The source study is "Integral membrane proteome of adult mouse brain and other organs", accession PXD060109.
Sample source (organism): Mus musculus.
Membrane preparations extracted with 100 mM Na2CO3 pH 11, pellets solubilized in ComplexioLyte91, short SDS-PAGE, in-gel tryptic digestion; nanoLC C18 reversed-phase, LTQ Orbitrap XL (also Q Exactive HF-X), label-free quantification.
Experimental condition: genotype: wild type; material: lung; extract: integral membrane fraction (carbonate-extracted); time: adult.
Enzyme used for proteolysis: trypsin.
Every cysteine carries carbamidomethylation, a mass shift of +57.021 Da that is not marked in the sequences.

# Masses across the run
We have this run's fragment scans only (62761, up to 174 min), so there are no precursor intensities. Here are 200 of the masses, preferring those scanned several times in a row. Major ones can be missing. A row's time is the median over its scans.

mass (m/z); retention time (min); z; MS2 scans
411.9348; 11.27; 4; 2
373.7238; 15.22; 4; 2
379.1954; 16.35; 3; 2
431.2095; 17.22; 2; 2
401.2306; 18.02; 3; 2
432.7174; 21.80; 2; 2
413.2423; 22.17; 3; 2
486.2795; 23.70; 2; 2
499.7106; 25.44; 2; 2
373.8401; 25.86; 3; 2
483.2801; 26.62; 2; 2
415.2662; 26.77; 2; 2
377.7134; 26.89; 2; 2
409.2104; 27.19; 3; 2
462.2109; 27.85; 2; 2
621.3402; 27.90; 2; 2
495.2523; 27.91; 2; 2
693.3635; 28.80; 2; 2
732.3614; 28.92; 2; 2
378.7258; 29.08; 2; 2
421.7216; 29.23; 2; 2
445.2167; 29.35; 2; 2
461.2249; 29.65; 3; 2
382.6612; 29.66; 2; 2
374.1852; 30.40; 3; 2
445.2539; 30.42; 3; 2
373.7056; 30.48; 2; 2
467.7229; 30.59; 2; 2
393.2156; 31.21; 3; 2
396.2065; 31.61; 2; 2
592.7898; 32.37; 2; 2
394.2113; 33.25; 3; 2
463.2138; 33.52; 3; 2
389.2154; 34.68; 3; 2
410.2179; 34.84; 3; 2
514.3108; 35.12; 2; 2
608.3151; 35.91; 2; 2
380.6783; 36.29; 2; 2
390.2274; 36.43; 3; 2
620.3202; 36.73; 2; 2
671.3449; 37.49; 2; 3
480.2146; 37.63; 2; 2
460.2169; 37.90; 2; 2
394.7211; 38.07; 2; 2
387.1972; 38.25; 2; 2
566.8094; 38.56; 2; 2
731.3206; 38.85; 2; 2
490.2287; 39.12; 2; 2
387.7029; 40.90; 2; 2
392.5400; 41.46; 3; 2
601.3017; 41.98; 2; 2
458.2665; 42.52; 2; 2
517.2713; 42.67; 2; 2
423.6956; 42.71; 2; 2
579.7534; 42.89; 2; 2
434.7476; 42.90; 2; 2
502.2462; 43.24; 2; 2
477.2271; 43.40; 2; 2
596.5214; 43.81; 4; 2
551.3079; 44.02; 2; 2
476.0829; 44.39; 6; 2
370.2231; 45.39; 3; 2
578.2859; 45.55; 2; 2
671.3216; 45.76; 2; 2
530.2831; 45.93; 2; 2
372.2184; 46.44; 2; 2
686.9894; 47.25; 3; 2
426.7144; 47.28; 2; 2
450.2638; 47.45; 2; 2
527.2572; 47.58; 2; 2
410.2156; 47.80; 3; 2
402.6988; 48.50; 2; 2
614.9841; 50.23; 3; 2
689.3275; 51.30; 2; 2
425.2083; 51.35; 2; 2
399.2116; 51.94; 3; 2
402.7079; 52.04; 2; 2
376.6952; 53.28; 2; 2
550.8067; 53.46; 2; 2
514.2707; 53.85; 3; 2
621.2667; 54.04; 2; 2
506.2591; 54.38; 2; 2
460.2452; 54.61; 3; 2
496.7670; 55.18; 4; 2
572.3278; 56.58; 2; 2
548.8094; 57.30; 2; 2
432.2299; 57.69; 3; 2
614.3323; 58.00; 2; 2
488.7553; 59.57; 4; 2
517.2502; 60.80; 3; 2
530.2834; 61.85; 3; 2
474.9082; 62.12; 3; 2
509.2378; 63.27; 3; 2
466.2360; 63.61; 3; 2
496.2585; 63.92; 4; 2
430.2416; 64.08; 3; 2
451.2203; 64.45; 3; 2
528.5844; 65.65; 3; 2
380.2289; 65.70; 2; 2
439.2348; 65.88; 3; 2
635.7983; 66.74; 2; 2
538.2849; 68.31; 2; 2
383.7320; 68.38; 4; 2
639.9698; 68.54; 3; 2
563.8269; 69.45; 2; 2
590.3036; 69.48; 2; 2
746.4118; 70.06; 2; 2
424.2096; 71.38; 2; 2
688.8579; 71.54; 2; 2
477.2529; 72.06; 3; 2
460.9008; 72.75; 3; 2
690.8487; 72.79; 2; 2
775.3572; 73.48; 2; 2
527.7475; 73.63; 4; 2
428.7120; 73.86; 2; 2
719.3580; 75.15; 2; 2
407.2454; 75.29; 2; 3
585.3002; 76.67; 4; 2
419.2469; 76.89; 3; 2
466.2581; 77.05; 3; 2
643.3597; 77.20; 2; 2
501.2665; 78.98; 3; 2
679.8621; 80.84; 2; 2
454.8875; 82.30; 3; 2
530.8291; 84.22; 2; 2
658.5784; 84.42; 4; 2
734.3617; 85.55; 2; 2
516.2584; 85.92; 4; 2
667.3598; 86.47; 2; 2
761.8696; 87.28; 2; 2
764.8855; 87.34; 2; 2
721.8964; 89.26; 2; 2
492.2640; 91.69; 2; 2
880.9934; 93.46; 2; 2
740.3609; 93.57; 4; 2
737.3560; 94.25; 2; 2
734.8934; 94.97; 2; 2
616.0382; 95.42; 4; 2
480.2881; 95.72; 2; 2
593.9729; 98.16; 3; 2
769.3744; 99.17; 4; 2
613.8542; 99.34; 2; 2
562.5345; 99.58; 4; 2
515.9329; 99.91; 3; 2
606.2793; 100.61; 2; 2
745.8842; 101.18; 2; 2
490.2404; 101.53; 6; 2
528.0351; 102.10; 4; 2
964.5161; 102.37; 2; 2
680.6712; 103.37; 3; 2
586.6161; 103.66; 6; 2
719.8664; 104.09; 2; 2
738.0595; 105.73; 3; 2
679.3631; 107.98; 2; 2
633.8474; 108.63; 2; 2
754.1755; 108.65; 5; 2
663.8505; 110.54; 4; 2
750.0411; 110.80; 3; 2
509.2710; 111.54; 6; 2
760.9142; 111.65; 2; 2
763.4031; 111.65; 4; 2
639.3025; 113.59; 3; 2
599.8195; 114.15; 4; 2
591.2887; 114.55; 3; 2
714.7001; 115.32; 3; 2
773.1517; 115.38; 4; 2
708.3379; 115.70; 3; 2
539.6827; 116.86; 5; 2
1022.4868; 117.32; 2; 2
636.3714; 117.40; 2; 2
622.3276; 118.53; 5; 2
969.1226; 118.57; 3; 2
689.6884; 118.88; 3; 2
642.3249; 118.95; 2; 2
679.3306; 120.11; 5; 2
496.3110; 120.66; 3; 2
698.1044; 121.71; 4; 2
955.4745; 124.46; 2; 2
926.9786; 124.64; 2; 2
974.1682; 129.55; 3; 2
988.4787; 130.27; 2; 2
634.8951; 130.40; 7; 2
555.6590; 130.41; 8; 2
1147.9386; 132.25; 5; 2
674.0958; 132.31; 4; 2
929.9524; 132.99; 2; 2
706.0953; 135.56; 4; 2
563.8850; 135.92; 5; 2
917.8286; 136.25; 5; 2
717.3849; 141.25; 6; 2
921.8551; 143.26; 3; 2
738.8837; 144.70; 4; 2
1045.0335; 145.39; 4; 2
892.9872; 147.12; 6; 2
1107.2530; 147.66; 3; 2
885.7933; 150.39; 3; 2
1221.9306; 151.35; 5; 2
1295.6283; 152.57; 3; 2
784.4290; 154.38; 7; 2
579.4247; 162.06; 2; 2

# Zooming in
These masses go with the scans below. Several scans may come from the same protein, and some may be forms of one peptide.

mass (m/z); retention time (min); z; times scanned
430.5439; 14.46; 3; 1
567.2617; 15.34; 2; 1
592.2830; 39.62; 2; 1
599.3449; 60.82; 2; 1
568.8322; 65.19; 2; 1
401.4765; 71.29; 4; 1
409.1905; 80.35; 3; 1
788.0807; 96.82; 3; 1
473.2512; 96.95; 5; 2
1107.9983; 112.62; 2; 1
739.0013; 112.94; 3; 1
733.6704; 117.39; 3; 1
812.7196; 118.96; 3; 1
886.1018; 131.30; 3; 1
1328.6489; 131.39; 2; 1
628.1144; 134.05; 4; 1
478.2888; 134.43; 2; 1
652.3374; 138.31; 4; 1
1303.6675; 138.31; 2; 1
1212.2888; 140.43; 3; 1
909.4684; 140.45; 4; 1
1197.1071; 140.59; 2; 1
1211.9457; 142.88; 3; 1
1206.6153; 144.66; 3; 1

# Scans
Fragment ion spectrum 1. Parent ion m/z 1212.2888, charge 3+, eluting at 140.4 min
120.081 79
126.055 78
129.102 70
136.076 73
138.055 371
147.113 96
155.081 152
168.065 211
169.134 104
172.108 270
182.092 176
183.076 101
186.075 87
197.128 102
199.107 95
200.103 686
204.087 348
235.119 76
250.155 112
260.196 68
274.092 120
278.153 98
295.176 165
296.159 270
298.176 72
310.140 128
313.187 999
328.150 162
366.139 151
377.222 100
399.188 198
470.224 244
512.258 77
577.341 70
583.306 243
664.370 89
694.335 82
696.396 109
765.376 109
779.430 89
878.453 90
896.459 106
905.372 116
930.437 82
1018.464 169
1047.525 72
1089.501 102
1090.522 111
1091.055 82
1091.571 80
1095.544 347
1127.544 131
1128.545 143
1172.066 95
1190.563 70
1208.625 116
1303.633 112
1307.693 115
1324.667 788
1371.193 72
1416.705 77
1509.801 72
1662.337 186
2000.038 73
Peak annotations:
ion	m/z
immonium F	120.081
y1-H2O	129.102
immonium Y	136.076
y1	147.113
internal PV-CO	169.134
a2	172.108
b2-H2O	182.092
b2-NH3	183.076
internal PV	197.128
internal PT	199.107
b2	200.103
internal PH	235.119
y2	278.153
b3-H2O	295.176
b3-NH3	296.159
internal PVT	298.176
internal PTE-H2O	310.140
b3	313.187
internal PTE	328.150
y3	377.222
internal PTEA	399.188
internal PTEAA	470.224
y5	577.341
internal PTEAAI	583.306
y6	664.370
b7-NH3	694.335
b8-NH3	765.376
b9-NH3	878.453
y8	896.459
b21-NH3 2+	1091.055
y10	1128.545
y12	1324.667
Likeliest peptide: QALPTEAAILTLAPHSSYFDAIPVTMTMSSIVMK
Confidence in the match: highly likely, 90%
From: Lysophosphatidylcholine acyltransferase 1 (Lpcat1, Q3TFD2)

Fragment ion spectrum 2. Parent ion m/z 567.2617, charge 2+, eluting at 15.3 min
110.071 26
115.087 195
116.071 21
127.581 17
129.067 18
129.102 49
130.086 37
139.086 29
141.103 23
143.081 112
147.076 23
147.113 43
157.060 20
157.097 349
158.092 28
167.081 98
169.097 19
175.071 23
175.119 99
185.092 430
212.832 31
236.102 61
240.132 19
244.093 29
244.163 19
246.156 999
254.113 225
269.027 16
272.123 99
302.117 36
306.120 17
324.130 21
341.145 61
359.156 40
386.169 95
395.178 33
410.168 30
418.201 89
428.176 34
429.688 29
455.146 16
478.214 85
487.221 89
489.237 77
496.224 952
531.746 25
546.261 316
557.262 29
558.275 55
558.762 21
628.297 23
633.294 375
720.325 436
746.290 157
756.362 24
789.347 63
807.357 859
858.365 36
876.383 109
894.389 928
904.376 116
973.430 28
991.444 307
Peak annotations:
ion	m/z
a2	115.087
internal GA	129.067
internal AP-CO	141.103
b2	143.081
internal SS-CO	147.076
internal SS-H2O	157.060
internal PS-CO	157.097
y1-NH3	158.092
internal PS-H2O	167.081
internal AP	169.097
internal SS	175.071
y1	175.119
internal PS	185.092
b3	240.132
internal AGD	244.093
y2	246.156
internal PSS-H2O	254.113
internal PSS	272.123
internal PSSS	359.156
y9-H2O 2+	395.178
y4	418.201
y11-H2O 2+	487.221
y5	489.237
y11 2+	496.224
y12 2+	531.746
y6	546.261
y7	633.294
y8	720.325
y9-H2O	789.347
y9	807.357
y10-H2O	876.383
y10	894.389
y11-H2O	973.430
y11	991.444
Likeliest peptide: AAPSSSSGAGDAR
Confidence in the match: almost certain, 99%
From: Lysophosphatidylcholine acyltransferase 1 (Lpcat1, Q3TFD2)

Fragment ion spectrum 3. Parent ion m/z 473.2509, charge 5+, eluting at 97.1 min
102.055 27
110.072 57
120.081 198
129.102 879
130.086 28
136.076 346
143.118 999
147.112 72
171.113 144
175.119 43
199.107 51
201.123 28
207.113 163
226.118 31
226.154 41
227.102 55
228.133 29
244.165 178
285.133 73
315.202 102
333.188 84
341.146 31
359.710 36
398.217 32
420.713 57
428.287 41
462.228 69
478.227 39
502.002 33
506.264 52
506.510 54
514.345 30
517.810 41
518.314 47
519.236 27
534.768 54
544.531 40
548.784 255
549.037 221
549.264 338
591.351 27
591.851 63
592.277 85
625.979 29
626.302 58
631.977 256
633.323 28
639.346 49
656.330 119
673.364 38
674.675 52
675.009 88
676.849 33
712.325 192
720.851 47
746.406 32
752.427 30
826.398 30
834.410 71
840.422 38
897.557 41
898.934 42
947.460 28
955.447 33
Peak annotations:
ion	m/z
immonium E	102.055
immonium Y	136.076
a2	143.118
b2	171.113
y1	175.119
internal PE-CO	199.107
b5-H2O 2+	226.154
internal PE	227.102
b3	228.133
y3	333.188
internal PEN	341.146
y7 2+	420.713
y4	462.228
y8 2+	478.227
y9 2+	534.768
y5	549.264
y10 2+	592.277
y16 3+	631.977
y11 2+	656.330
y17 3+	674.675
y17 3+ isotope	675.009
y6	712.325
y12 2+	720.851
y14 2+	834.410
y7	840.422
y15 2+	898.934
y16 2+	947.460
y8	955.447
Likeliest peptide: GLGLKPENLEKDLDKYSESAR
Confidence in the match: almost certain, 99%
From: Lysophosphatidylcholine acyltransferase 1 (Lpcat1, Q3TFD2)

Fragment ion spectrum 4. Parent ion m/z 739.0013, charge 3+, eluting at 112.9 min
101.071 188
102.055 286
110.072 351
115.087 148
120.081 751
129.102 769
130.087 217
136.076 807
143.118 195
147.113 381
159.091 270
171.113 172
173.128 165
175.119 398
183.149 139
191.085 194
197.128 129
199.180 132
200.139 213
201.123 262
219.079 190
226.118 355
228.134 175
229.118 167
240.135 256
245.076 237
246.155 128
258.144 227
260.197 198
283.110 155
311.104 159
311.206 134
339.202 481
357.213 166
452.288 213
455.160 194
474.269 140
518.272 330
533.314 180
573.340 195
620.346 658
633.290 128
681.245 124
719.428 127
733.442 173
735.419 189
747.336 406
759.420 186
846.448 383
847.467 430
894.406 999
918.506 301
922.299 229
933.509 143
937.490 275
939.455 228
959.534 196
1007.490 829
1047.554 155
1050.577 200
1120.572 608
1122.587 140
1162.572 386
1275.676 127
Peak annotations:
ion	m/z
immonium E	102.055
y1-H2O	129.102
y1-NH3	130.087
immonium Y	136.076
y1	147.113
internal GSI-H2O	240.135
internal GSI	258.144
y2	260.197
a2	283.110
b2	311.104
b4	455.160
y4	533.314
y5	620.346
b6	681.245
y6	733.442
y7	847.467
y8	918.506
y9	1047.554
y10	1162.572
y11	1275.676
Likeliest peptide: M(+15.99)YGSPEDGSIDEANLSCILK
Confidence in the match: almost certain, 99%
From: Lysophosphatidylcholine acyltransferase 1 (Lpcat1, Q3TFD2)

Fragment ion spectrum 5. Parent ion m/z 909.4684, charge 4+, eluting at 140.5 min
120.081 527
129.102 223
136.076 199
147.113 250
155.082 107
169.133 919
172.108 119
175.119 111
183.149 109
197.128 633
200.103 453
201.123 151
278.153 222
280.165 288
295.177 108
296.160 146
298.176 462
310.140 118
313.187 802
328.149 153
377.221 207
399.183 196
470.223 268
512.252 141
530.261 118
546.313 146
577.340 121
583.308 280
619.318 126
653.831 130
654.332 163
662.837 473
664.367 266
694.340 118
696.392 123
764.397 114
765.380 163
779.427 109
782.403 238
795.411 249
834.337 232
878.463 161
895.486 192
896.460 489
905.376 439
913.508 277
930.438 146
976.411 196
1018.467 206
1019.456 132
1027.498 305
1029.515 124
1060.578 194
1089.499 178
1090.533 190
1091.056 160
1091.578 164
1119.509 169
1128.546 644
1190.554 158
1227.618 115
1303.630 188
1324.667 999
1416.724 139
The same neutral mass as scan 1, in a different charge state and at about the same time. The peaks in common include that scan's y1, y2, y3, y5, y6, y8, y10 and y12.
Peak annotations:
ion	m/z
immonium F	120.081
y1-H2O	129.102
immonium Y	136.076
y1	147.113
internal PV-CO	169.133
a2	172.108
internal PV	197.128
b2	200.103
internal VT	201.123
y2	278.153
y5-H2O 2+	280.165
b3-H2O	295.177
b3-NH3	296.160
internal PVT	298.176
internal PTE-H2O	310.140
b3	313.187
internal PTE	328.149
y3	377.221
internal PTEAA	470.223
internal PVTMT	530.261
y5	577.340
internal PTEAAI	583.308
y12-H2O 2+	653.831
y12-H2O 2+ isotope	654.332
y12 2+	662.837
y6	664.367
b7-NH3	694.340
b8-H2O	764.397
b8-NH3	765.380
b8	782.403
y7	795.411
b9-NH3	878.463
b9	895.486
y8	896.460
y9	1027.498
b21-NH3 2+	1091.056
y10	1128.546
y11	1227.618
y12	1324.667
Likeliest peptide: QALPTEAAILTLAPHSSYFDAIPVTMTMSSIVMK
Confidence in the match: highly likely, 90%
From: Lysophosphatidylcholine acyltransferase 1 (Lpcat1, Q3TFD2)

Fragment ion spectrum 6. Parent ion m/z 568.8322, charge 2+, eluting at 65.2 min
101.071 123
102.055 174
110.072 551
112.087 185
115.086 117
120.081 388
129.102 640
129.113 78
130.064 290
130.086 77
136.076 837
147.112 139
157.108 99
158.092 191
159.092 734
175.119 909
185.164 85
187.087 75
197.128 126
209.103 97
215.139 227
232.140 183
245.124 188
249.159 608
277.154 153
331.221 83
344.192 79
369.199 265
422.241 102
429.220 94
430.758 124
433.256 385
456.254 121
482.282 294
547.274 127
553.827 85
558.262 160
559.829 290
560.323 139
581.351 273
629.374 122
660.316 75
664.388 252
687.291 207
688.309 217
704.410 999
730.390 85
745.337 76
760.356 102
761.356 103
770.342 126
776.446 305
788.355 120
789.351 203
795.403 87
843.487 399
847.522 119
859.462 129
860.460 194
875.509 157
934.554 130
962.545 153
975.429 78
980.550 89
Peak annotations:
ion	m/z
immonium R-NH3	112.087
immonium F	120.081
immonium R	129.113
immonium Y	136.076
y1-H2O	157.108
y1-NH3	158.092
y1	175.119
internal PV	197.128
y2-NH3	245.124
a2	249.159
b2	277.154
y3-NH3	344.192
y7-NH3 2+	422.241
y7 2+	430.758
b3	433.256
prec-H2O 2+	559.829
prec-NH3 2+	560.323
b5	629.374
y6	704.410
b6	776.446
y7-NH3	843.487
a7	847.522
b7	875.509
a8	934.554
b8	962.545
Likeliest peptide: YIRPVFVSR
Confidence in the match: almost certain, 99%
From: Lysophosphatidylcholine acyltransferase 1 (Lpcat1, Q3TFD2)

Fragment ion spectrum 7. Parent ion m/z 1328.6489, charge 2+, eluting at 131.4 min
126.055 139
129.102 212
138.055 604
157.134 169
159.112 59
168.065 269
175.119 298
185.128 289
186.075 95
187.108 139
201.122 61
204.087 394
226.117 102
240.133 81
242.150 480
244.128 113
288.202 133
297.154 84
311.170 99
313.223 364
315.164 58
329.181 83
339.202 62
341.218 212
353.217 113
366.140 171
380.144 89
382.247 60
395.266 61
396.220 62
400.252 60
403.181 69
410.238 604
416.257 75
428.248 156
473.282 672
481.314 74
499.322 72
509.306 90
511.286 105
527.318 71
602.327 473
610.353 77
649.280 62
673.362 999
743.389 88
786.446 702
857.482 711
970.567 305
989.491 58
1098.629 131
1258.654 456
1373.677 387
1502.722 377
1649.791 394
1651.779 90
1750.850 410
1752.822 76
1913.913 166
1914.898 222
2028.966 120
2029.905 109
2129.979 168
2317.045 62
Peak annotations:
ion	m/z
a2	157.134
internal VS-CO	159.112
y1	175.119
b2	185.128
internal VS	187.108
internal VT	201.122
internal GVS-H2O	226.117
b3	242.150
internal GVS	244.128
y2	288.202
a4	313.223
b4	341.218
internal TDY	380.144
a5	400.252
internal SVTD	403.181
b5-H2O	410.238
y3	416.257
b5	428.248
y4	473.282
a6	499.322
b6-H2O	509.306
b6	527.318
y5	602.327
b7-H2O	610.353
y6	673.362
b8	743.389
y7	786.446
y8	857.482
y9	970.567
b10-H2O	989.491
y10	1098.629
y11	1258.654
y12	1373.677
y13	1502.722
y14	1649.791
y15	1750.850
y16	1913.913
y18	2129.979
Likeliest peptide: ALGVSVTDYTFEDCQLALAEGQLR
Confidence in the match: almost certain, 99%
From: Lysophosphatidylcholine acyltransferase 1 (Lpcat1, Q3TFD2)

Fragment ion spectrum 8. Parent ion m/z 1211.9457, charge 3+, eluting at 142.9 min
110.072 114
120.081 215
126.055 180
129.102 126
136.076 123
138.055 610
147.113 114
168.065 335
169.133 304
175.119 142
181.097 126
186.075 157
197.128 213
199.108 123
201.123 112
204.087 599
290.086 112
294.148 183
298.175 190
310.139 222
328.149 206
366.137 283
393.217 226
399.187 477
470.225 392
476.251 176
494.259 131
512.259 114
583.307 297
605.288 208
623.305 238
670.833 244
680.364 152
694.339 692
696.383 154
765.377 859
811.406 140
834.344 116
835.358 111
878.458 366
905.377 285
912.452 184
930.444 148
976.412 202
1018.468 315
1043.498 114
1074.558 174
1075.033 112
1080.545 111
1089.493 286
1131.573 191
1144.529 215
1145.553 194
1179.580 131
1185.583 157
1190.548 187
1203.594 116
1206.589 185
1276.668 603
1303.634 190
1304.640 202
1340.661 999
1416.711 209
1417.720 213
Peak annotations:
ion	m/z
immonium H	110.072
immonium F	120.081
y1-H2O	129.102
immonium Y	136.076
y1	147.113
y2	294.148
internal PVT	298.175
internal PTE-H2O	310.139
internal PTE	328.149
b4	393.217
internal PTEA	399.187
internal PTEAA	470.225
b5-H2O	476.251
b5	494.259
internal PTEAAI	583.307
b6-H2O	605.288
b6	623.305
y12 2+	670.833
y6	680.364
b7	694.339
b8	765.377
y7	811.406
b9	878.458
y8	912.452
y9	1043.498
y10-CH4SO	1080.545
y10	1144.529
y12-CH4SO	1276.668
y12	1340.661
Likeliest peptide: (-17.03)-QALPTEAAILTLAPHSSYFDAIPVTMTMSSIVM(+15.99)K
Confidence in the match: highly likely, 90%
From: Lysophosphatidylcholine acyltransferase 1 (Lpcat1, Q3TFD2)

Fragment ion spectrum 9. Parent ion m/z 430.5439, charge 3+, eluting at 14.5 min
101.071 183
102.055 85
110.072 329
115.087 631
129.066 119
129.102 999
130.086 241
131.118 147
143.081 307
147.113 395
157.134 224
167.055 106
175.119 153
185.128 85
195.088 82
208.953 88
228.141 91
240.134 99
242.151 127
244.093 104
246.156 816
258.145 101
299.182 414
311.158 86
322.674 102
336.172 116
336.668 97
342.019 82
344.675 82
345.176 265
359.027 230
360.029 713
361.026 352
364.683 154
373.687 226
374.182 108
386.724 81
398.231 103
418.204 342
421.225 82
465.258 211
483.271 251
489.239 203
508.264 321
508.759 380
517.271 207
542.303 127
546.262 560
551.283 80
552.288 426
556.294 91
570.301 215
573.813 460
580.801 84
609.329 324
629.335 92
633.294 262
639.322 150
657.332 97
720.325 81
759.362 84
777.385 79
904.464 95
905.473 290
Against scan 2, this peptide measures about 156.10 Da heavier. Shared peaks include scan 2's y1, y2, y4, y5, y6, y7 and y8. Moved by the same mass: scan 2's b2 to 299.182 (b3 here).
Peak annotations:
ion	m/z
y1	175.119
internal AAP	240.134
internal AGD	244.093
y2	246.156
b3	299.182
y4	418.204
b5-H2O	465.258
b5	483.271
y5	489.239
a6	542.303
y6	546.262
b6-H2O	552.288
b6	570.301
a7	629.335
y7	633.294
b7-H2O	639.322
b7	657.332
y8	720.325
Likeliest peptide: RAAPSSSSGAGDAR
Confidence in the match: almost certain, 99%
From: Lysophosphatidylcholine acyltransferase 1 (Lpcat1, Q3TFD2)

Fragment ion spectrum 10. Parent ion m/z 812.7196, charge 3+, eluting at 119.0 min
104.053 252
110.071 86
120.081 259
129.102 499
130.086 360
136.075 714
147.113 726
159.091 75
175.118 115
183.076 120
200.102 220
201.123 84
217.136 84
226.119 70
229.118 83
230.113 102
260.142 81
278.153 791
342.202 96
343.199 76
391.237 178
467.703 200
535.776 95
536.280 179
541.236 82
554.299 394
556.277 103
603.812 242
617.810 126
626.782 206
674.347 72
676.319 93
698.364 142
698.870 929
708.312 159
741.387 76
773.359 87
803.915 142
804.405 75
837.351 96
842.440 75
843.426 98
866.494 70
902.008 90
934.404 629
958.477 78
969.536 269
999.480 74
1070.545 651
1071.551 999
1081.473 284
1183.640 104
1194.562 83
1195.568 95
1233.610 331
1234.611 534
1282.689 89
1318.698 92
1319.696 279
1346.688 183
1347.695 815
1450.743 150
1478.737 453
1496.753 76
Peak annotations:
ion	m/z
immonium M	104.053
immonium F	120.081
immonium W	159.091
y1	175.118
b2-NH3	183.076
b2	200.102
y8 2+	467.703
y9 2+	541.236
b10 2+	556.277
y6	708.312
b7	773.359
y7	837.351
y8	934.404
y9	1081.473
y10	1194.562
y10 isotope	1195.568
Likeliest peptide: AQSN(+0.98)GKWPQIMIFPEGTCTNR
Confidence in the match: highly likely, 85%
From: Lysophosphatidylcholine acyltransferase 1 (Lpcat1, Q3TFD2)

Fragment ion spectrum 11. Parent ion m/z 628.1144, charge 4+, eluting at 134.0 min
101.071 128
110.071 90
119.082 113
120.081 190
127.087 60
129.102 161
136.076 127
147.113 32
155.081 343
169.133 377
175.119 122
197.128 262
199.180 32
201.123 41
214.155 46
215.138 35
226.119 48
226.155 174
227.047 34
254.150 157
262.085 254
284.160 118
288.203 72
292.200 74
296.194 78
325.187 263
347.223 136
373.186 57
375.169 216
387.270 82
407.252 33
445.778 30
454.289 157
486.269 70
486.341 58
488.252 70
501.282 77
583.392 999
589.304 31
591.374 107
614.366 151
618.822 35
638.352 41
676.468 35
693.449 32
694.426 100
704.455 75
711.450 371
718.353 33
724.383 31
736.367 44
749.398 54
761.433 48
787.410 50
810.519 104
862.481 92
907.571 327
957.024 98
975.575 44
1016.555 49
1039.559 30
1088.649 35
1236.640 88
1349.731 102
Peak annotations:
ion	m/z
immonium Q	101.071
immonium F	120.081
internal PG-CO	127.087
internal PG	155.081
internal VP-CO	169.133
y1	175.119
internal VP	197.128
internal IT	215.138
internal QP	226.119
internal KP	226.155
internal PGV	254.150
b2	262.085
y2	288.203
y5 2+	292.200
internal PVQ	325.187
internal PGAF	373.186
b3	375.169
y3	387.270
y8-NH3 2+	445.778
y8 2+	454.289
internal PGAFI	486.269
y4	486.341
b4	488.252
y5	583.392
b5	589.304
b11 2+	618.822
y6-NH3	694.426
y6	711.450
b6-H2O	718.353
b6	736.367
y7	810.519
y8	907.571
b11	1236.640
b12	1349.731
Likeliest peptide: TCLITFKPGAFIPGVPVQPVVLR
Confidence in the match: almost certain, 99%
From: Lysophosphatidylcholine acyltransferase 1 (Lpcat1, Q3TFD2)

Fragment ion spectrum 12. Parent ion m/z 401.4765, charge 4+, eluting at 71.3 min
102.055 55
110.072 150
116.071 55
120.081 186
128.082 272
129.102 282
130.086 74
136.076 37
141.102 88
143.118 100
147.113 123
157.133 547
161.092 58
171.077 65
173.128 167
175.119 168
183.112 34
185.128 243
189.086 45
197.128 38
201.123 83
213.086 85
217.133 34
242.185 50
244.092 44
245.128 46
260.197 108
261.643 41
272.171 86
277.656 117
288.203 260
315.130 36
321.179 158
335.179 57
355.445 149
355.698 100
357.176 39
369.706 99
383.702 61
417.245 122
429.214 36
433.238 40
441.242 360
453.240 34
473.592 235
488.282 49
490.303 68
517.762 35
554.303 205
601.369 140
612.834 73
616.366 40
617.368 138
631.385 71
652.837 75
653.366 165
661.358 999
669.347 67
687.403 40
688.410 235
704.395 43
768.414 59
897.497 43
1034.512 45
Peak annotations:
ion	m/z
immonium E	102.055
immonium H	110.072
immonium F	120.081
a2	157.133
y1	175.119
b2	185.128
internal PF-CO	217.133
internal PF	245.128
y4 2+	277.656
y2	288.203
y12 4+	355.445
y12 4+ isotope	355.698
y3	417.245
y11 3+	441.242
y12 3+	473.592
y4	554.303
y10 2+	612.834
y5	653.366
y11 2+	661.358
internal PGRNPF	669.347
y7	897.497
Likeliest peptide: LAPPGRNPFVHELR
Confidence in the match: almost certain, 99%
From: Lysophosphatidylcholine acyltransferase 1 (Lpcat1, Q3TFD2)

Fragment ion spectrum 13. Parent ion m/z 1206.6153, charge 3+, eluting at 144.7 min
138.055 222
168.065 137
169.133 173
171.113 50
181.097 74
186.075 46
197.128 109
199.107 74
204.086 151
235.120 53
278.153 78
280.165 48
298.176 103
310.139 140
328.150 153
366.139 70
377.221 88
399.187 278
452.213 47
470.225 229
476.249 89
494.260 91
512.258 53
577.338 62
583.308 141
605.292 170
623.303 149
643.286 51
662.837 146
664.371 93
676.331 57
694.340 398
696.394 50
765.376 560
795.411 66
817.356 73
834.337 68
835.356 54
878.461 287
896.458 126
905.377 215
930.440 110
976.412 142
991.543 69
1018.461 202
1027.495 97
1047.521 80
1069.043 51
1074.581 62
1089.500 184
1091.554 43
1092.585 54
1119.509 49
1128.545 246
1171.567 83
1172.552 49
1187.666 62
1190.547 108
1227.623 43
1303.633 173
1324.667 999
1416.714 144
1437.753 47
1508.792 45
Compared with scan 8, the neutral mass is about 15.99 Da lighter. The peaks in common include that scan's b5, b6, b7, b8 and b9. Moved by the same mass: that scan's y2 to 278.153, y6 to 664.371, y7 to 795.411, y8 to 896.458, y9 to 1027.495.
Peak annotations:
ion	m/z
internal PV-CO	169.133
internal PT-CO	171.113
internal PT-H2O	181.097
internal PV	197.128
internal PT	199.107
internal PH	235.120
y2	278.153
y5-H2O 2+	280.165
internal PVT	298.176
internal PTE-H2O	310.139
internal PTE	328.150
y3	377.221
internal PTEA	399.187
internal PTEAA	470.225
b5-H2O	476.249
b5	494.260
y5	577.338
internal PTEAAI	583.308
b6-H2O	605.292
b6	623.303
y12 2+	662.837
y6	664.371
b7-H2O	676.331
b7	694.340
b8	765.376
y7	795.411
b9	878.461
y8	896.458
b10	991.543
y9	1027.495
b11-H2O	1074.581
b11	1092.585
y10	1128.545
y21 2+	1171.567
b12-H2O	1187.666
y11	1227.623
y12	1324.667
y13	1437.753
y14	1508.792
Likeliest peptide: (-17.03)-QALPTEAAILTLAPHSSYFDAIPVTMTMSSIVMK
Confidence in the match: almost certain, 99%
From: Lysophosphatidylcholine acyltransferase 1 (Lpcat1, Q3TFD2)

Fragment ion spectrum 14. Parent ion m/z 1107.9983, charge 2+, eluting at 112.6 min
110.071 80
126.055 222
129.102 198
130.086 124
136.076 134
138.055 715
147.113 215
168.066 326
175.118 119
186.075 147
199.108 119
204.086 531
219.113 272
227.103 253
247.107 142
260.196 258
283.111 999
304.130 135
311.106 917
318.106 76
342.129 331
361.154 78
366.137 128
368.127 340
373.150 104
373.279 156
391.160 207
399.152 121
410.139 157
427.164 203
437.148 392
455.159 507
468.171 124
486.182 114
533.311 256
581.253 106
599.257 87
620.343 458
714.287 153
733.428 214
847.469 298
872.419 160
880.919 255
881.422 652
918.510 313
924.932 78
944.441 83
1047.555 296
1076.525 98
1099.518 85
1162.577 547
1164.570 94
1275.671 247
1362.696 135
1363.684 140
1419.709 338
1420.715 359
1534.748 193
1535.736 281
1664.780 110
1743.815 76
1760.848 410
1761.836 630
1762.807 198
Same neutral mass as scan 4, in a different charge state and at about the same time. Recurring here: that scan's y4, y5, y6, y7, y8, y9, y10 and y11.
Peak annotations:
ion	m/z
y1-H2O	129.102
y1-NH3	130.086
immonium Y	136.076
y1	147.113
internal PE-CO	199.108
internal PE	227.103
b2-CH4SO	247.107
y2	260.196
a2	283.111
b3-CH4SO	304.130
b2	311.106
internal PED	342.129
internal LSC	361.154
b3	368.127
y3	373.279
b4-CH4SO	391.160
internal PEDG	399.152
a4	427.164
b4-H2O	437.148
b4	455.159
internal PEDGS	486.182
y4	533.311
y5	620.343
y6	733.428
y7	847.469
y16-NH3 2+	872.419
y16 2+	880.919
y8	918.510
y18-NH3 2+	944.441
y9	1047.555
y10	1162.577
y11	1275.671
y12	1362.696
y13	1419.709
y13 isotope	1420.715
y14	1534.748
y16-NH3	1743.815
y16	1760.848
y16 isotope	1761.836
Likeliest peptide: M(+15.99)YGSPEDGSIDEANLSCILK
Confidence in the match: almost certain, 99%
From: Lysophosphatidylcholine acyltransferase 1 (Lpcat1, Q3TFD2)

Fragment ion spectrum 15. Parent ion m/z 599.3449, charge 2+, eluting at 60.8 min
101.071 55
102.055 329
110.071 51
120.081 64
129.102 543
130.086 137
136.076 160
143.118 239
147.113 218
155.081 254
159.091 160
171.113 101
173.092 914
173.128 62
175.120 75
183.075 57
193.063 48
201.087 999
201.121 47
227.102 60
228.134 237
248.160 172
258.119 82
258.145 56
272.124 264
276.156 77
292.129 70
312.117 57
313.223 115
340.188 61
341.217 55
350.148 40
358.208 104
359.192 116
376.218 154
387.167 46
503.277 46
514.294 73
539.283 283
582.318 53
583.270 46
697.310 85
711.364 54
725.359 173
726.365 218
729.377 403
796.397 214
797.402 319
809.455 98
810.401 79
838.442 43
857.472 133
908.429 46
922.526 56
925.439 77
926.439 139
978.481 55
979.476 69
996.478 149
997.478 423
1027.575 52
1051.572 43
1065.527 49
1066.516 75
Peak annotations:
ion	m/z
immonium E	102.055
y1-H2O	129.102
y1-NH3	130.086
a2	143.118
y1	147.113
b2	171.113
b3	228.134
y2-H2O	258.145
y2	276.156
a4	313.223
b4	341.217
y4	503.277
y9 2+	514.294
internal PENLE	583.270
y6-H2O	711.364
y6	729.377
b8	809.455
y7	857.472
b9	922.526
y9	1027.575
b10	1051.572
Likeliest peptide: GLGLKPENLEK
Confidence in the match: almost certain, 99%
From: Lysophosphatidylcholine acyltransferase 1 (Lpcat1, Q3TFD2)
Probable second peptide in the scan: AEAEAWYQTK (2+), giving b2 201.087, y2 248.160, b3 272.124, y3 376.218, y4 539.283, y5 725.359, y6 796.397, y7 925.439, y8 996.478

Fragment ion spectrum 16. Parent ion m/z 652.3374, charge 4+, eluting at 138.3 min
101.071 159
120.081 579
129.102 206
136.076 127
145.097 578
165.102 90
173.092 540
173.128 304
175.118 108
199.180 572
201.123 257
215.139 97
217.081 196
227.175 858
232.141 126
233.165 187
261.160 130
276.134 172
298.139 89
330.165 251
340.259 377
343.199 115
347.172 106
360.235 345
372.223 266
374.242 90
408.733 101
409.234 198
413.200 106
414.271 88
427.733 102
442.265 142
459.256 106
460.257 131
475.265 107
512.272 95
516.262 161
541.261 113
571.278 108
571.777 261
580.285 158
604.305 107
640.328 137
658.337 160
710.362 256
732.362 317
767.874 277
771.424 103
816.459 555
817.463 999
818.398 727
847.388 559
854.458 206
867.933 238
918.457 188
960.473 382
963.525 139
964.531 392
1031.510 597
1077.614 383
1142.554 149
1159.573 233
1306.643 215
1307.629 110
Peak annotations:
ion	m/z
immonium Q	101.071
immonium F	120.081
a2	145.097
b2	173.092
internal TV-CO	173.128
y1	175.118
internal TV	201.123
internal LT	215.139
internal SE	217.081
y2	232.141
internal LF-CO	233.165
internal LF	261.160
internal FQ	276.134
internal SEL	330.165
b4	343.199
internal FQA	347.172
y3	360.235
a5	414.271
b5	442.265
internal LFQA	460.257
y4	475.265
y9 2+	516.262
y10-H2O 2+	571.278
y10-NH3 2+	571.777
y10 2+	580.285
y5	604.305
b7-H2O	640.328
b7	658.337
y12 2+	710.362
y6	732.362
y13 2+	767.874
b8	771.424
y14 2+	818.398
y7	847.388
b9-H2O	854.458
y15 2+	867.933
y16 2+	918.457
y8	960.473
y9	1031.510
y10-NH3	1142.554
y10	1159.573
y11	1306.643
Likeliest peptide: TALGVSELTVTDLFQAIDQEDKGR
Confidence in the match: almost certain, 99%
From: Lysophosphatidylcholine acyltransferase 1 (Lpcat1, Q3TFD2)
Probable second peptide in the scan: LLLFPFLSPQK (2+), giving b2 227.175, b3 340.259, y3 372.223, y4 459.256, y7 816.459, y8 963.525

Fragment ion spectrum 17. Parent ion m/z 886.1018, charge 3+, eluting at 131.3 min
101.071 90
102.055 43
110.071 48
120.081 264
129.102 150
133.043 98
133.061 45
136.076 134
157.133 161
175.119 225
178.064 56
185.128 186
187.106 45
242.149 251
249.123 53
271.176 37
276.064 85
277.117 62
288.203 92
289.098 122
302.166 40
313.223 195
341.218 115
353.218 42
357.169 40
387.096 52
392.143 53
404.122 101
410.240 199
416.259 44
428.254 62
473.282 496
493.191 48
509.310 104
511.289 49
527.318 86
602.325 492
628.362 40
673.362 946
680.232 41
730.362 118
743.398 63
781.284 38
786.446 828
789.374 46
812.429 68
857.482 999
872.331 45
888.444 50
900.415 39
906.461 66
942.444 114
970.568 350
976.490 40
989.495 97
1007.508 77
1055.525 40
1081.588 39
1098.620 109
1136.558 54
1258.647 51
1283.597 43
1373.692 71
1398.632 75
The same neutral mass as scan 7, at another charge and at about the same time. The peaks in common include scan 7's y5, y6, y7, y8, y9, y10, y11 and y12.
Peak annotations:
ion	m/z
immonium Q	101.071
immonium E	102.055
immonium F	120.081
immonium C(cam)	133.043
immonium Y	136.076
a2	157.133
y1	175.119
b2	185.128
internal VS	187.106
b3	242.149
internal TF	249.123
y2-NH3	271.176
internal DC	276.064
internal FE	277.117
y2	288.203
internal CQ	289.098
a4	313.223
b4	341.218
internal FED	392.143
internal DCQ	404.122
b5-H2O	410.240
y3	416.259
b5	428.254
y4	473.282
internal TFED	493.191
b6-H2O	509.310
b6	527.318
y5	602.325
b7	628.362
y6	673.362
b8	743.398
y7	786.446
y8	857.482
b9-H2O	888.444
b9	906.461
y9	970.568
b10-H2O	989.495
b10	1007.508
y10	1098.620
b11-H2O	1136.558
y11	1258.647
y12	1373.692
b13	1398.632
Likeliest peptide: ALGVSVTDYTFEDCQLALAEGQLR
Confidence in the match: almost certain, 99%
From: Lysophosphatidylcholine acyltransferase 1 (Lpcat1, Q3TFD2)

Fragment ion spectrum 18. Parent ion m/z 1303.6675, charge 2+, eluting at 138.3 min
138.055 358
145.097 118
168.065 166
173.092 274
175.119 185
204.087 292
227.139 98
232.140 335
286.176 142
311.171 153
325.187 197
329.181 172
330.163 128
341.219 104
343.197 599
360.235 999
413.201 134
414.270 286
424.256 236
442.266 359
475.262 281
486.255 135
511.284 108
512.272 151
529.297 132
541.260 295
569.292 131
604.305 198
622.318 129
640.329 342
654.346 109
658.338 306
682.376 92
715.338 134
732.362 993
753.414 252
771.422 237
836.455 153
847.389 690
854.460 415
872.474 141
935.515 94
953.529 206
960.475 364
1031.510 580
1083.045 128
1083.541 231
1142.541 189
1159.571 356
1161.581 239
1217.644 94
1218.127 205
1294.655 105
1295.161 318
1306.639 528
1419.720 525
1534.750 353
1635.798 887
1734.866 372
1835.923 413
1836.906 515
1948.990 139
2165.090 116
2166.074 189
Same neutral mass as scan 16, at another charge and at about the same time. The peaks in common include that scan's y4, y5, y6, y7, y8, y9, y10 and y11.
Peak annotations:
ion	m/z
a2	145.097
b2	173.092
y1	175.119
y2	232.140
b3	286.176
b4-H2O	325.187
internal SEL	330.163
internal ALGV	341.219
b4	343.197
y3	360.235
a5	414.270
b5-H2O	424.256
b5	442.266
y4	475.262
b6-H2O	511.284
b6	529.297
y5	604.305
b7-H2O	640.329
b7	658.338
y6-NH3	715.338
y6	732.362
b8-H2O	753.414
b8	771.422
y7	847.389
b9-H2O	854.460
b9	872.474
b10-H2O	953.529
y8	960.475
y9	1031.510
y19 2+	1083.045
y19 2+ isotope	1083.541
y10-NH3	1142.541
y10	1159.571
prec-H2O 2+	1294.655
prec-NH3 2+	1295.161
y11	1306.639
y12	1419.720
y13	1534.750
y14	1635.798
y15	1734.866
y16	1835.923
y17	1948.990
Likeliest peptide: TALGVSELTVTDLFQAIDQEDKGR
Confidence in the match: almost certain, 99%
From: Lysophosphatidylcholine acyltransferase 1 (Lpcat1, Q3TFD2)

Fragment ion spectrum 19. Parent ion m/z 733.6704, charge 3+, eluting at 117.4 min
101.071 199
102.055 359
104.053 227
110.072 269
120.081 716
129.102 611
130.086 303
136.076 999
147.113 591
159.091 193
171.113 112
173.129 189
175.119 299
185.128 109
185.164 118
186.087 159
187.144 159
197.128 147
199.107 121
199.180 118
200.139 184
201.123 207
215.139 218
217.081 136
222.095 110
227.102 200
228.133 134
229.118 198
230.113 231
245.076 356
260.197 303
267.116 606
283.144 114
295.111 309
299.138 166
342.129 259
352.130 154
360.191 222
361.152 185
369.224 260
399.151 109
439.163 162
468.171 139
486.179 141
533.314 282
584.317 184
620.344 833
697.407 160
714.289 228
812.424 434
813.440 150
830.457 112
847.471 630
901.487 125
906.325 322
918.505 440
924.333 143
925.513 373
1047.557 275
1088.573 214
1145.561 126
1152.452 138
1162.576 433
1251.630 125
Relative to scan 14, this peptide measures about 15.99 Da lighter. Recurring here: scan 14's y1, y2, y4, y5, y7, y8, y9 and y10. Shifted by that mass: that scan's b2 to 295.111, b3 to 352.130, b4 to 439.163.
Peak annotations:
ion	m/z
immonium E	102.055
immonium M	104.053
y1-H2O	129.102
y1-NH3	130.086
immonium Y	136.076
y1	147.113
internal SI-CO	173.129
internal AN	186.087
y3 2+	187.144
internal PE-CO	199.107
internal NL-CO	200.139
internal SI	201.123
internal ED-CO	217.081
internal PE	227.102
internal NL	228.133
internal ID	229.118
internal ED	245.076
y2	260.197
a2	267.116
b2	295.111
internal PED	342.129
b3	352.130
internal LSC	361.152
internal PEDG	399.151
b4	439.163
internal PEDGS	486.179
y4	533.314
y5	620.344
y7	847.471
y8-NH3	901.487
b9-H2O	906.325
y8	918.505
b9	924.333
y9	1047.557
y10-NH3	1145.561
b11	1152.452
y10	1162.576
Likeliest peptide: MYGSPEDGSIDEANLSCILK
Confidence in the match: almost certain, 99%
From: Lysophosphatidylcholine acyltransferase 1 (Lpcat1, Q3TFD2)

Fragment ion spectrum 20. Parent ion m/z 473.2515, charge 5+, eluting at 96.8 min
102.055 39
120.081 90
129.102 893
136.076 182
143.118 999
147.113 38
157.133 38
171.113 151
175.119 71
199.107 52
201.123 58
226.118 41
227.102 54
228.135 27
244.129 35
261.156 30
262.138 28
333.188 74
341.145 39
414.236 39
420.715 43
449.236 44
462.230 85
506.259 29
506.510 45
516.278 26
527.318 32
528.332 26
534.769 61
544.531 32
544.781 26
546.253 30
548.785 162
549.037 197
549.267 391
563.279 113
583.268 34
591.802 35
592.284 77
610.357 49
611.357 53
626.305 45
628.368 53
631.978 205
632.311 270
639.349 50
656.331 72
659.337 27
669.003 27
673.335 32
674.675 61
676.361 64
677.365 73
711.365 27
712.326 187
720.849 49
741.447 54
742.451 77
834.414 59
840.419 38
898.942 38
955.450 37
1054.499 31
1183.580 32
Same precursor as scan 3 and at about the same time. The peaks in common include scan 3's y9 2+, y10 2+, y11 2+, y12 2+, y14 2+, y15 2+, y16 3+ and y17 3+.
Peak annotations:
ion	m/z
immonium E	102.055
immonium Y	136.076
a2	143.118
b2	171.113
y1	175.119
internal PE-CO	199.107
internal PE	227.102
b3	228.135
internal KD	244.129
y3	333.188
internal PEN	341.145
y7 2+	420.715
y4	462.230
y9 2+	534.769
y5	549.267
internal PENLE	583.268
y10 2+	592.284
y16 3+	631.978
y16 3+ isotope	632.311
y11 2+	656.331
y17 3+	674.675
internal PENLEK	711.365
y6	712.326
y12 2+	720.849
y14 2+	834.414
y7	840.419
y15 2+	898.942
y8	955.450
Likeliest peptide: GLGLKPENLEKDLDKYSESAR
Confidence in the match: almost certain, 99%
From: Lysophosphatidylcholine acyltransferase 1 (Lpcat1, Q3TFD2)
Probable second peptide in the scan: KGDILTLLNSTNK (3+), giving y1 147.113, y2 261.156, b4 414.236, y4 449.236, b5 527.318, y5 563.279, b6 628.368, y6 676.361, b7 741.447

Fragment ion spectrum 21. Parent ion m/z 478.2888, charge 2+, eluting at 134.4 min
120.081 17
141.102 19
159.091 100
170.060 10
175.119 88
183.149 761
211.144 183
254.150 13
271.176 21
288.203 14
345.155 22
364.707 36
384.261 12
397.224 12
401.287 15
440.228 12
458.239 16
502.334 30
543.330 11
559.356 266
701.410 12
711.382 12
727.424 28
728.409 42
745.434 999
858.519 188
Peak annotations:
ion	m/z
immonium W	159.091
y1	175.119
a2	183.149
b2	211.144
y2-NH3	271.176
y2	288.203
internal WGT	345.155
y6-NH3 2+	364.707
y3-NH3	384.261
b3	397.224
y3	401.287
internal IWGT	458.239
y4	502.334
y5	559.356
y6-H2O	727.424
y6-NH3	728.409
y6	745.434
y7	858.519
Likeliest peptide: PIWGTLIR
Confidence in the match: almost certain, 99%
From: Lysophosphatidylcholine acyltransferase 1 (Lpcat1, Q3TFD2)

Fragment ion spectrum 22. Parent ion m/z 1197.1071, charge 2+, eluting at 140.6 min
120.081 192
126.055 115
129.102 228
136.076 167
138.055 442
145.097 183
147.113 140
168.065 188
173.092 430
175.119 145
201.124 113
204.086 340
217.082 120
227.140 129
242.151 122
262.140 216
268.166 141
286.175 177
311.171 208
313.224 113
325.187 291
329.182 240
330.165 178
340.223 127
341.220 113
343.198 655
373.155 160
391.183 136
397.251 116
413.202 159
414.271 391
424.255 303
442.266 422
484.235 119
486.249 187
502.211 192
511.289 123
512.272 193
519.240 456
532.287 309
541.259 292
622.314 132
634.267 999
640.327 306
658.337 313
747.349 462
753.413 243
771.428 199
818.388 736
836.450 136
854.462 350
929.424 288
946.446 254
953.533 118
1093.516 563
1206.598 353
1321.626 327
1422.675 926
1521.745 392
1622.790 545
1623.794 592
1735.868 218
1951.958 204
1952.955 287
Compared with scan 18, this peptide measures about 213.12 Da lighter. Recurring here: that scan's b2, b3, b4, b5, b7 and b8. Moved by the same mass: scan 18's y3 to 147.113 (y1 here), y4 to 262.140 (y2 here), y5 to 391.183 (y3 here), y6 to 519.240 (y4 here), y7 to 634.267 (y5 here).
Peak annotations:
ion	m/z
immonium F	120.081
y1-H2O	129.102
a2	145.097
y1	147.113
b2	173.092
internal TV	201.124
internal SE	217.082
internal ALG	242.151
y2	262.140
b3-H2O	268.166
b3	286.175
b4-H2O	325.187
internal SEL	330.165
internal ALGV	341.220
b4	343.198
y3	391.183
a5	414.271
b5-H2O	424.255
b5	442.266
y4-NH3	502.211
b6-H2O	511.289
y4	519.240
y5	634.267
b7-H2O	640.327
b7	658.337
y6	747.349
b8-H2O	753.413
b8	771.428
y7	818.388
b9-H2O	854.462
y8-NH3	929.424
y8	946.446
b10-H2O	953.533
y9	1093.516
y10	1206.598
y11	1321.626
y12	1422.675
y13	1521.745
y14	1622.790
y14 isotope	1623.794
y15	1735.868
y17	1951.958
y17 isotope	1952.955
Likeliest peptide: TALGVSELTVTDLFQAIDQEDK
Confidence in the match: almost certain, 99%
From: Lysophosphatidylcholine acyltransferase 1 (Lpcat1, Q3TFD2)

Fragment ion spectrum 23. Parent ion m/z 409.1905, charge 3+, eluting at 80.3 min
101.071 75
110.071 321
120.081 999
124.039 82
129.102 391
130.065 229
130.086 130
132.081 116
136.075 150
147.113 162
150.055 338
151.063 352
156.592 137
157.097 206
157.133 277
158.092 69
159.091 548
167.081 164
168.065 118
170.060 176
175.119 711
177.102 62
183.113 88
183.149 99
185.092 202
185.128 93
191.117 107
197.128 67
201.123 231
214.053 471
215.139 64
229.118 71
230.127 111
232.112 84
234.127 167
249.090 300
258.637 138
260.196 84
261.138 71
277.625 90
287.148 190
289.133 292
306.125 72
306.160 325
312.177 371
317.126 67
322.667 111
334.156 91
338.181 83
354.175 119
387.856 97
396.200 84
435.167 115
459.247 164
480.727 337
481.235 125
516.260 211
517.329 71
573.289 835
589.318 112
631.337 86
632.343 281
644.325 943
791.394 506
Peak annotations:
ion	m/z
immonium H	110.071
immonium F	120.081
y2 2+	156.592
y1-NH3	158.092
immonium W	159.091
y1	175.119
b2-CH4SO	185.092
y3 2+	230.127
b2	249.090
y4 2+	258.637
y5 2+	287.148
internal WF-CO	306.160
y2	312.177
y6 2+	322.667
internal WF	334.156
prec-CH4SO 3+	387.856
y7 2+	396.200
b3	435.167
y3	459.247
y8-NH3 2+	480.727
y5	573.289
y6	644.325
y7	791.394
Likeliest peptide: TM(+15.99)WFAGGFHR
Confidence in the match: almost certain, 99%
From: Lysophosphatidylcholine acyltransferase 1 (Lpcat1, Q3TFD2)

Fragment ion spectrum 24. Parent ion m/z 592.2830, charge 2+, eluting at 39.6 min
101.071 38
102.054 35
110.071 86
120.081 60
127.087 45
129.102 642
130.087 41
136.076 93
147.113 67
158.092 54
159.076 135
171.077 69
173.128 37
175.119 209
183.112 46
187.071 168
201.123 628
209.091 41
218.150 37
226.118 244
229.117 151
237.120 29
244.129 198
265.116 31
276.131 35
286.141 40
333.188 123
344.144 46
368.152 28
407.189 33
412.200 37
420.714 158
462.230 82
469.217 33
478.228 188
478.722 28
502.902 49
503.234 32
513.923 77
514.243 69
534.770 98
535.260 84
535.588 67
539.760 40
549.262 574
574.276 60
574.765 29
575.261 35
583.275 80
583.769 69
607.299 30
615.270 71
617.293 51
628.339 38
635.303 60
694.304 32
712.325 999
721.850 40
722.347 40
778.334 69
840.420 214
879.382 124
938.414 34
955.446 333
Relative to scan 3, the neutral mass is about 1178.67 Da lighter. The peaks in common include scan 3's y4, y5, y6, y7, y7 2+, y8, y8 2+ and y9 2+.
Peak annotations:
ion	m/z
immonium E	102.054
immonium Y	136.076
y1-NH3	158.092
internal SA	159.076
y1	175.119
a2	201.123
b2	229.117
internal DK	244.129
y3	333.188
b3	344.144
internal DKY	407.189
y7-NH3 2+	412.200
y7 2+	420.714
y4	462.230
y8 2+	478.228
y9 2+	534.770
y5	549.262
prec-H2O 2+	583.275
prec-NH3 2+	583.769
b5-H2O	617.293
b5	635.303
y6	712.325
y7	840.420
b8	938.414
y8	955.446
Likeliest peptide: DLDKYSESAR
Confidence in the match: almost certain, 99%
From: Lysophosphatidylcholine acyltransferase 1 (Lpcat1, Q3TFD2)

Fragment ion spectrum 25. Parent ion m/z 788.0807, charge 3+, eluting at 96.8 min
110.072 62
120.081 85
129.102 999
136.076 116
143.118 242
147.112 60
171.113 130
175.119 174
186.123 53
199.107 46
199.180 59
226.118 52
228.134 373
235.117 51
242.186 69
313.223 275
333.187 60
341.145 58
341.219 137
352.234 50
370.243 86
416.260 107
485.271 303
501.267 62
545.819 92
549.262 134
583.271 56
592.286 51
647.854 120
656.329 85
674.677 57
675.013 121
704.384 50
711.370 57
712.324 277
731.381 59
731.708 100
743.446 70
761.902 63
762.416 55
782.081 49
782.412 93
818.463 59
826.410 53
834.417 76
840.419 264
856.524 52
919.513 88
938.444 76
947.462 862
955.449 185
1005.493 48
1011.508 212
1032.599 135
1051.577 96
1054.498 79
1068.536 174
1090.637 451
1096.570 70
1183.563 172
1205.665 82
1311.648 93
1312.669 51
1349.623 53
Same neutral mass as scan 20, in a different charge state and at about the same time. The peaks in common include scan 20's y3, y5, y6, y7, y8, y10 2+, y11 2+ and y14 2+.
Peak annotations:
ion	m/z
immonium Y	136.076
a2	143.118
b2	171.113
y1	175.119
b3	228.134
internal LK	242.186
a4	313.223
y3	333.187
internal PEN	341.145
b4	341.219
internal NLEK	485.271
y5	549.262
y10-H2O 2+	583.271
y10 2+	592.286
b12 2+	647.854
y11 2+	656.329
internal PENLEK	711.370
y6	712.324
y19 3+	731.381
b14 2+	761.902
prec-H2O 3+	782.081
prec-NH3 3+	782.412
y14 2+	834.417
y7	840.419
y16 2+	947.462
y8	955.449
y17 2+	1011.508
b10	1051.577
y9	1068.536
y19 2+	1096.570
y10	1183.563
y11	1311.648
Likeliest peptide: GLGLKPENLEKDLDKYSESAR
Confidence in the match: almost certain, 99%
From: Lysophosphatidylcholine acyltransferase 1 (Lpcat1, Q3TFD2)

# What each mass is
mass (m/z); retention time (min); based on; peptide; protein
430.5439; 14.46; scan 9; RAAPSSSSGAGDAR; Lpcat1
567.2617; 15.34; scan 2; AAPSSSSGAGDAR; Lpcat1
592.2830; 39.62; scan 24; DLDKYSESAR; Lpcat1
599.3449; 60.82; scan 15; GLGLKPENLEK; Lpcat1
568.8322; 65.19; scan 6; YIRPVFVSR; Lpcat1
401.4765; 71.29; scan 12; LAPPGRNPFVHELR; Lpcat1
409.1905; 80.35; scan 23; TM(+15.99)WFAGGFHR; Lpcat1
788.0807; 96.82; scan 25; GLGLKPENLEKDLDKYSESAR; Lpcat1
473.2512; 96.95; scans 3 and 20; GLGLKPENLEKDLDKYSESAR; Lpcat1
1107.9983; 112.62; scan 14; M(+15.99)YGSPEDGSIDEANLSCILK; Lpcat1
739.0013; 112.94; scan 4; M(+15.99)YGSPEDGSIDEANLSCILK; Lpcat1
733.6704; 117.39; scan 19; MYGSPEDGSIDEANLSCILK; Lpcat1
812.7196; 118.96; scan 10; AQSN(+0.98)GKWPQIMIFPEGTCTNR; Lpcat1
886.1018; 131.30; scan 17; ALGVSVTDYTFEDCQLALAEGQLR; Lpcat1
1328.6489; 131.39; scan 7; ALGVSVTDYTFEDCQLALAEGQLR; Lpcat1
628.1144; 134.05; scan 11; TCLITFKPGAFIPGVPVQPVVLR; Lpcat1
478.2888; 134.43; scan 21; PIWGTLIR; Lpcat1
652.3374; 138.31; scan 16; TALGVSELTVTDLFQAIDQEDKGR; Lpcat1
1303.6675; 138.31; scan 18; TALGVSELTVTDLFQAIDQEDKGR; Lpcat1
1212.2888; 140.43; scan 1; QALPTEAAILTLAPHSSYFDAIPVTMTMSSIVMK; Lpcat1
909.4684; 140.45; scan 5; QALPTEAAILTLAPHSSYFDAIPVTMTMSSIVMK; Lpcat1
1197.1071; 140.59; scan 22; TALGVSELTVTDLFQAIDQEDK; Lpcat1
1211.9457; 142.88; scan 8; (-17.03)-QALPTEAAILTLAPHSSYFDAIPVTMTMSSIVM(+15.99)K; Lpcat1
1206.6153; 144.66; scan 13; (-17.03)-QALPTEAAILTLAPHSSYFDAIPVTMTMSSIVMK; Lpcat1

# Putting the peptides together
- Scans 1, 2, 3, 4, 5, 6, 7, 8, 9, 10, 11, 12, 13, 14, 15, 16, 17, 18, 19, 20, 21, 22, 23, 24 and 25: 16 peptides of Lysophosphatidylcholine acyltransferase 1 (Lpcat1, Q3TFD2). These scans cover residues 9-22, 24-37, 105-114, 121-154, 161-177, 194-237, 301-324, 340-360 and 427-470 of its 534 residues.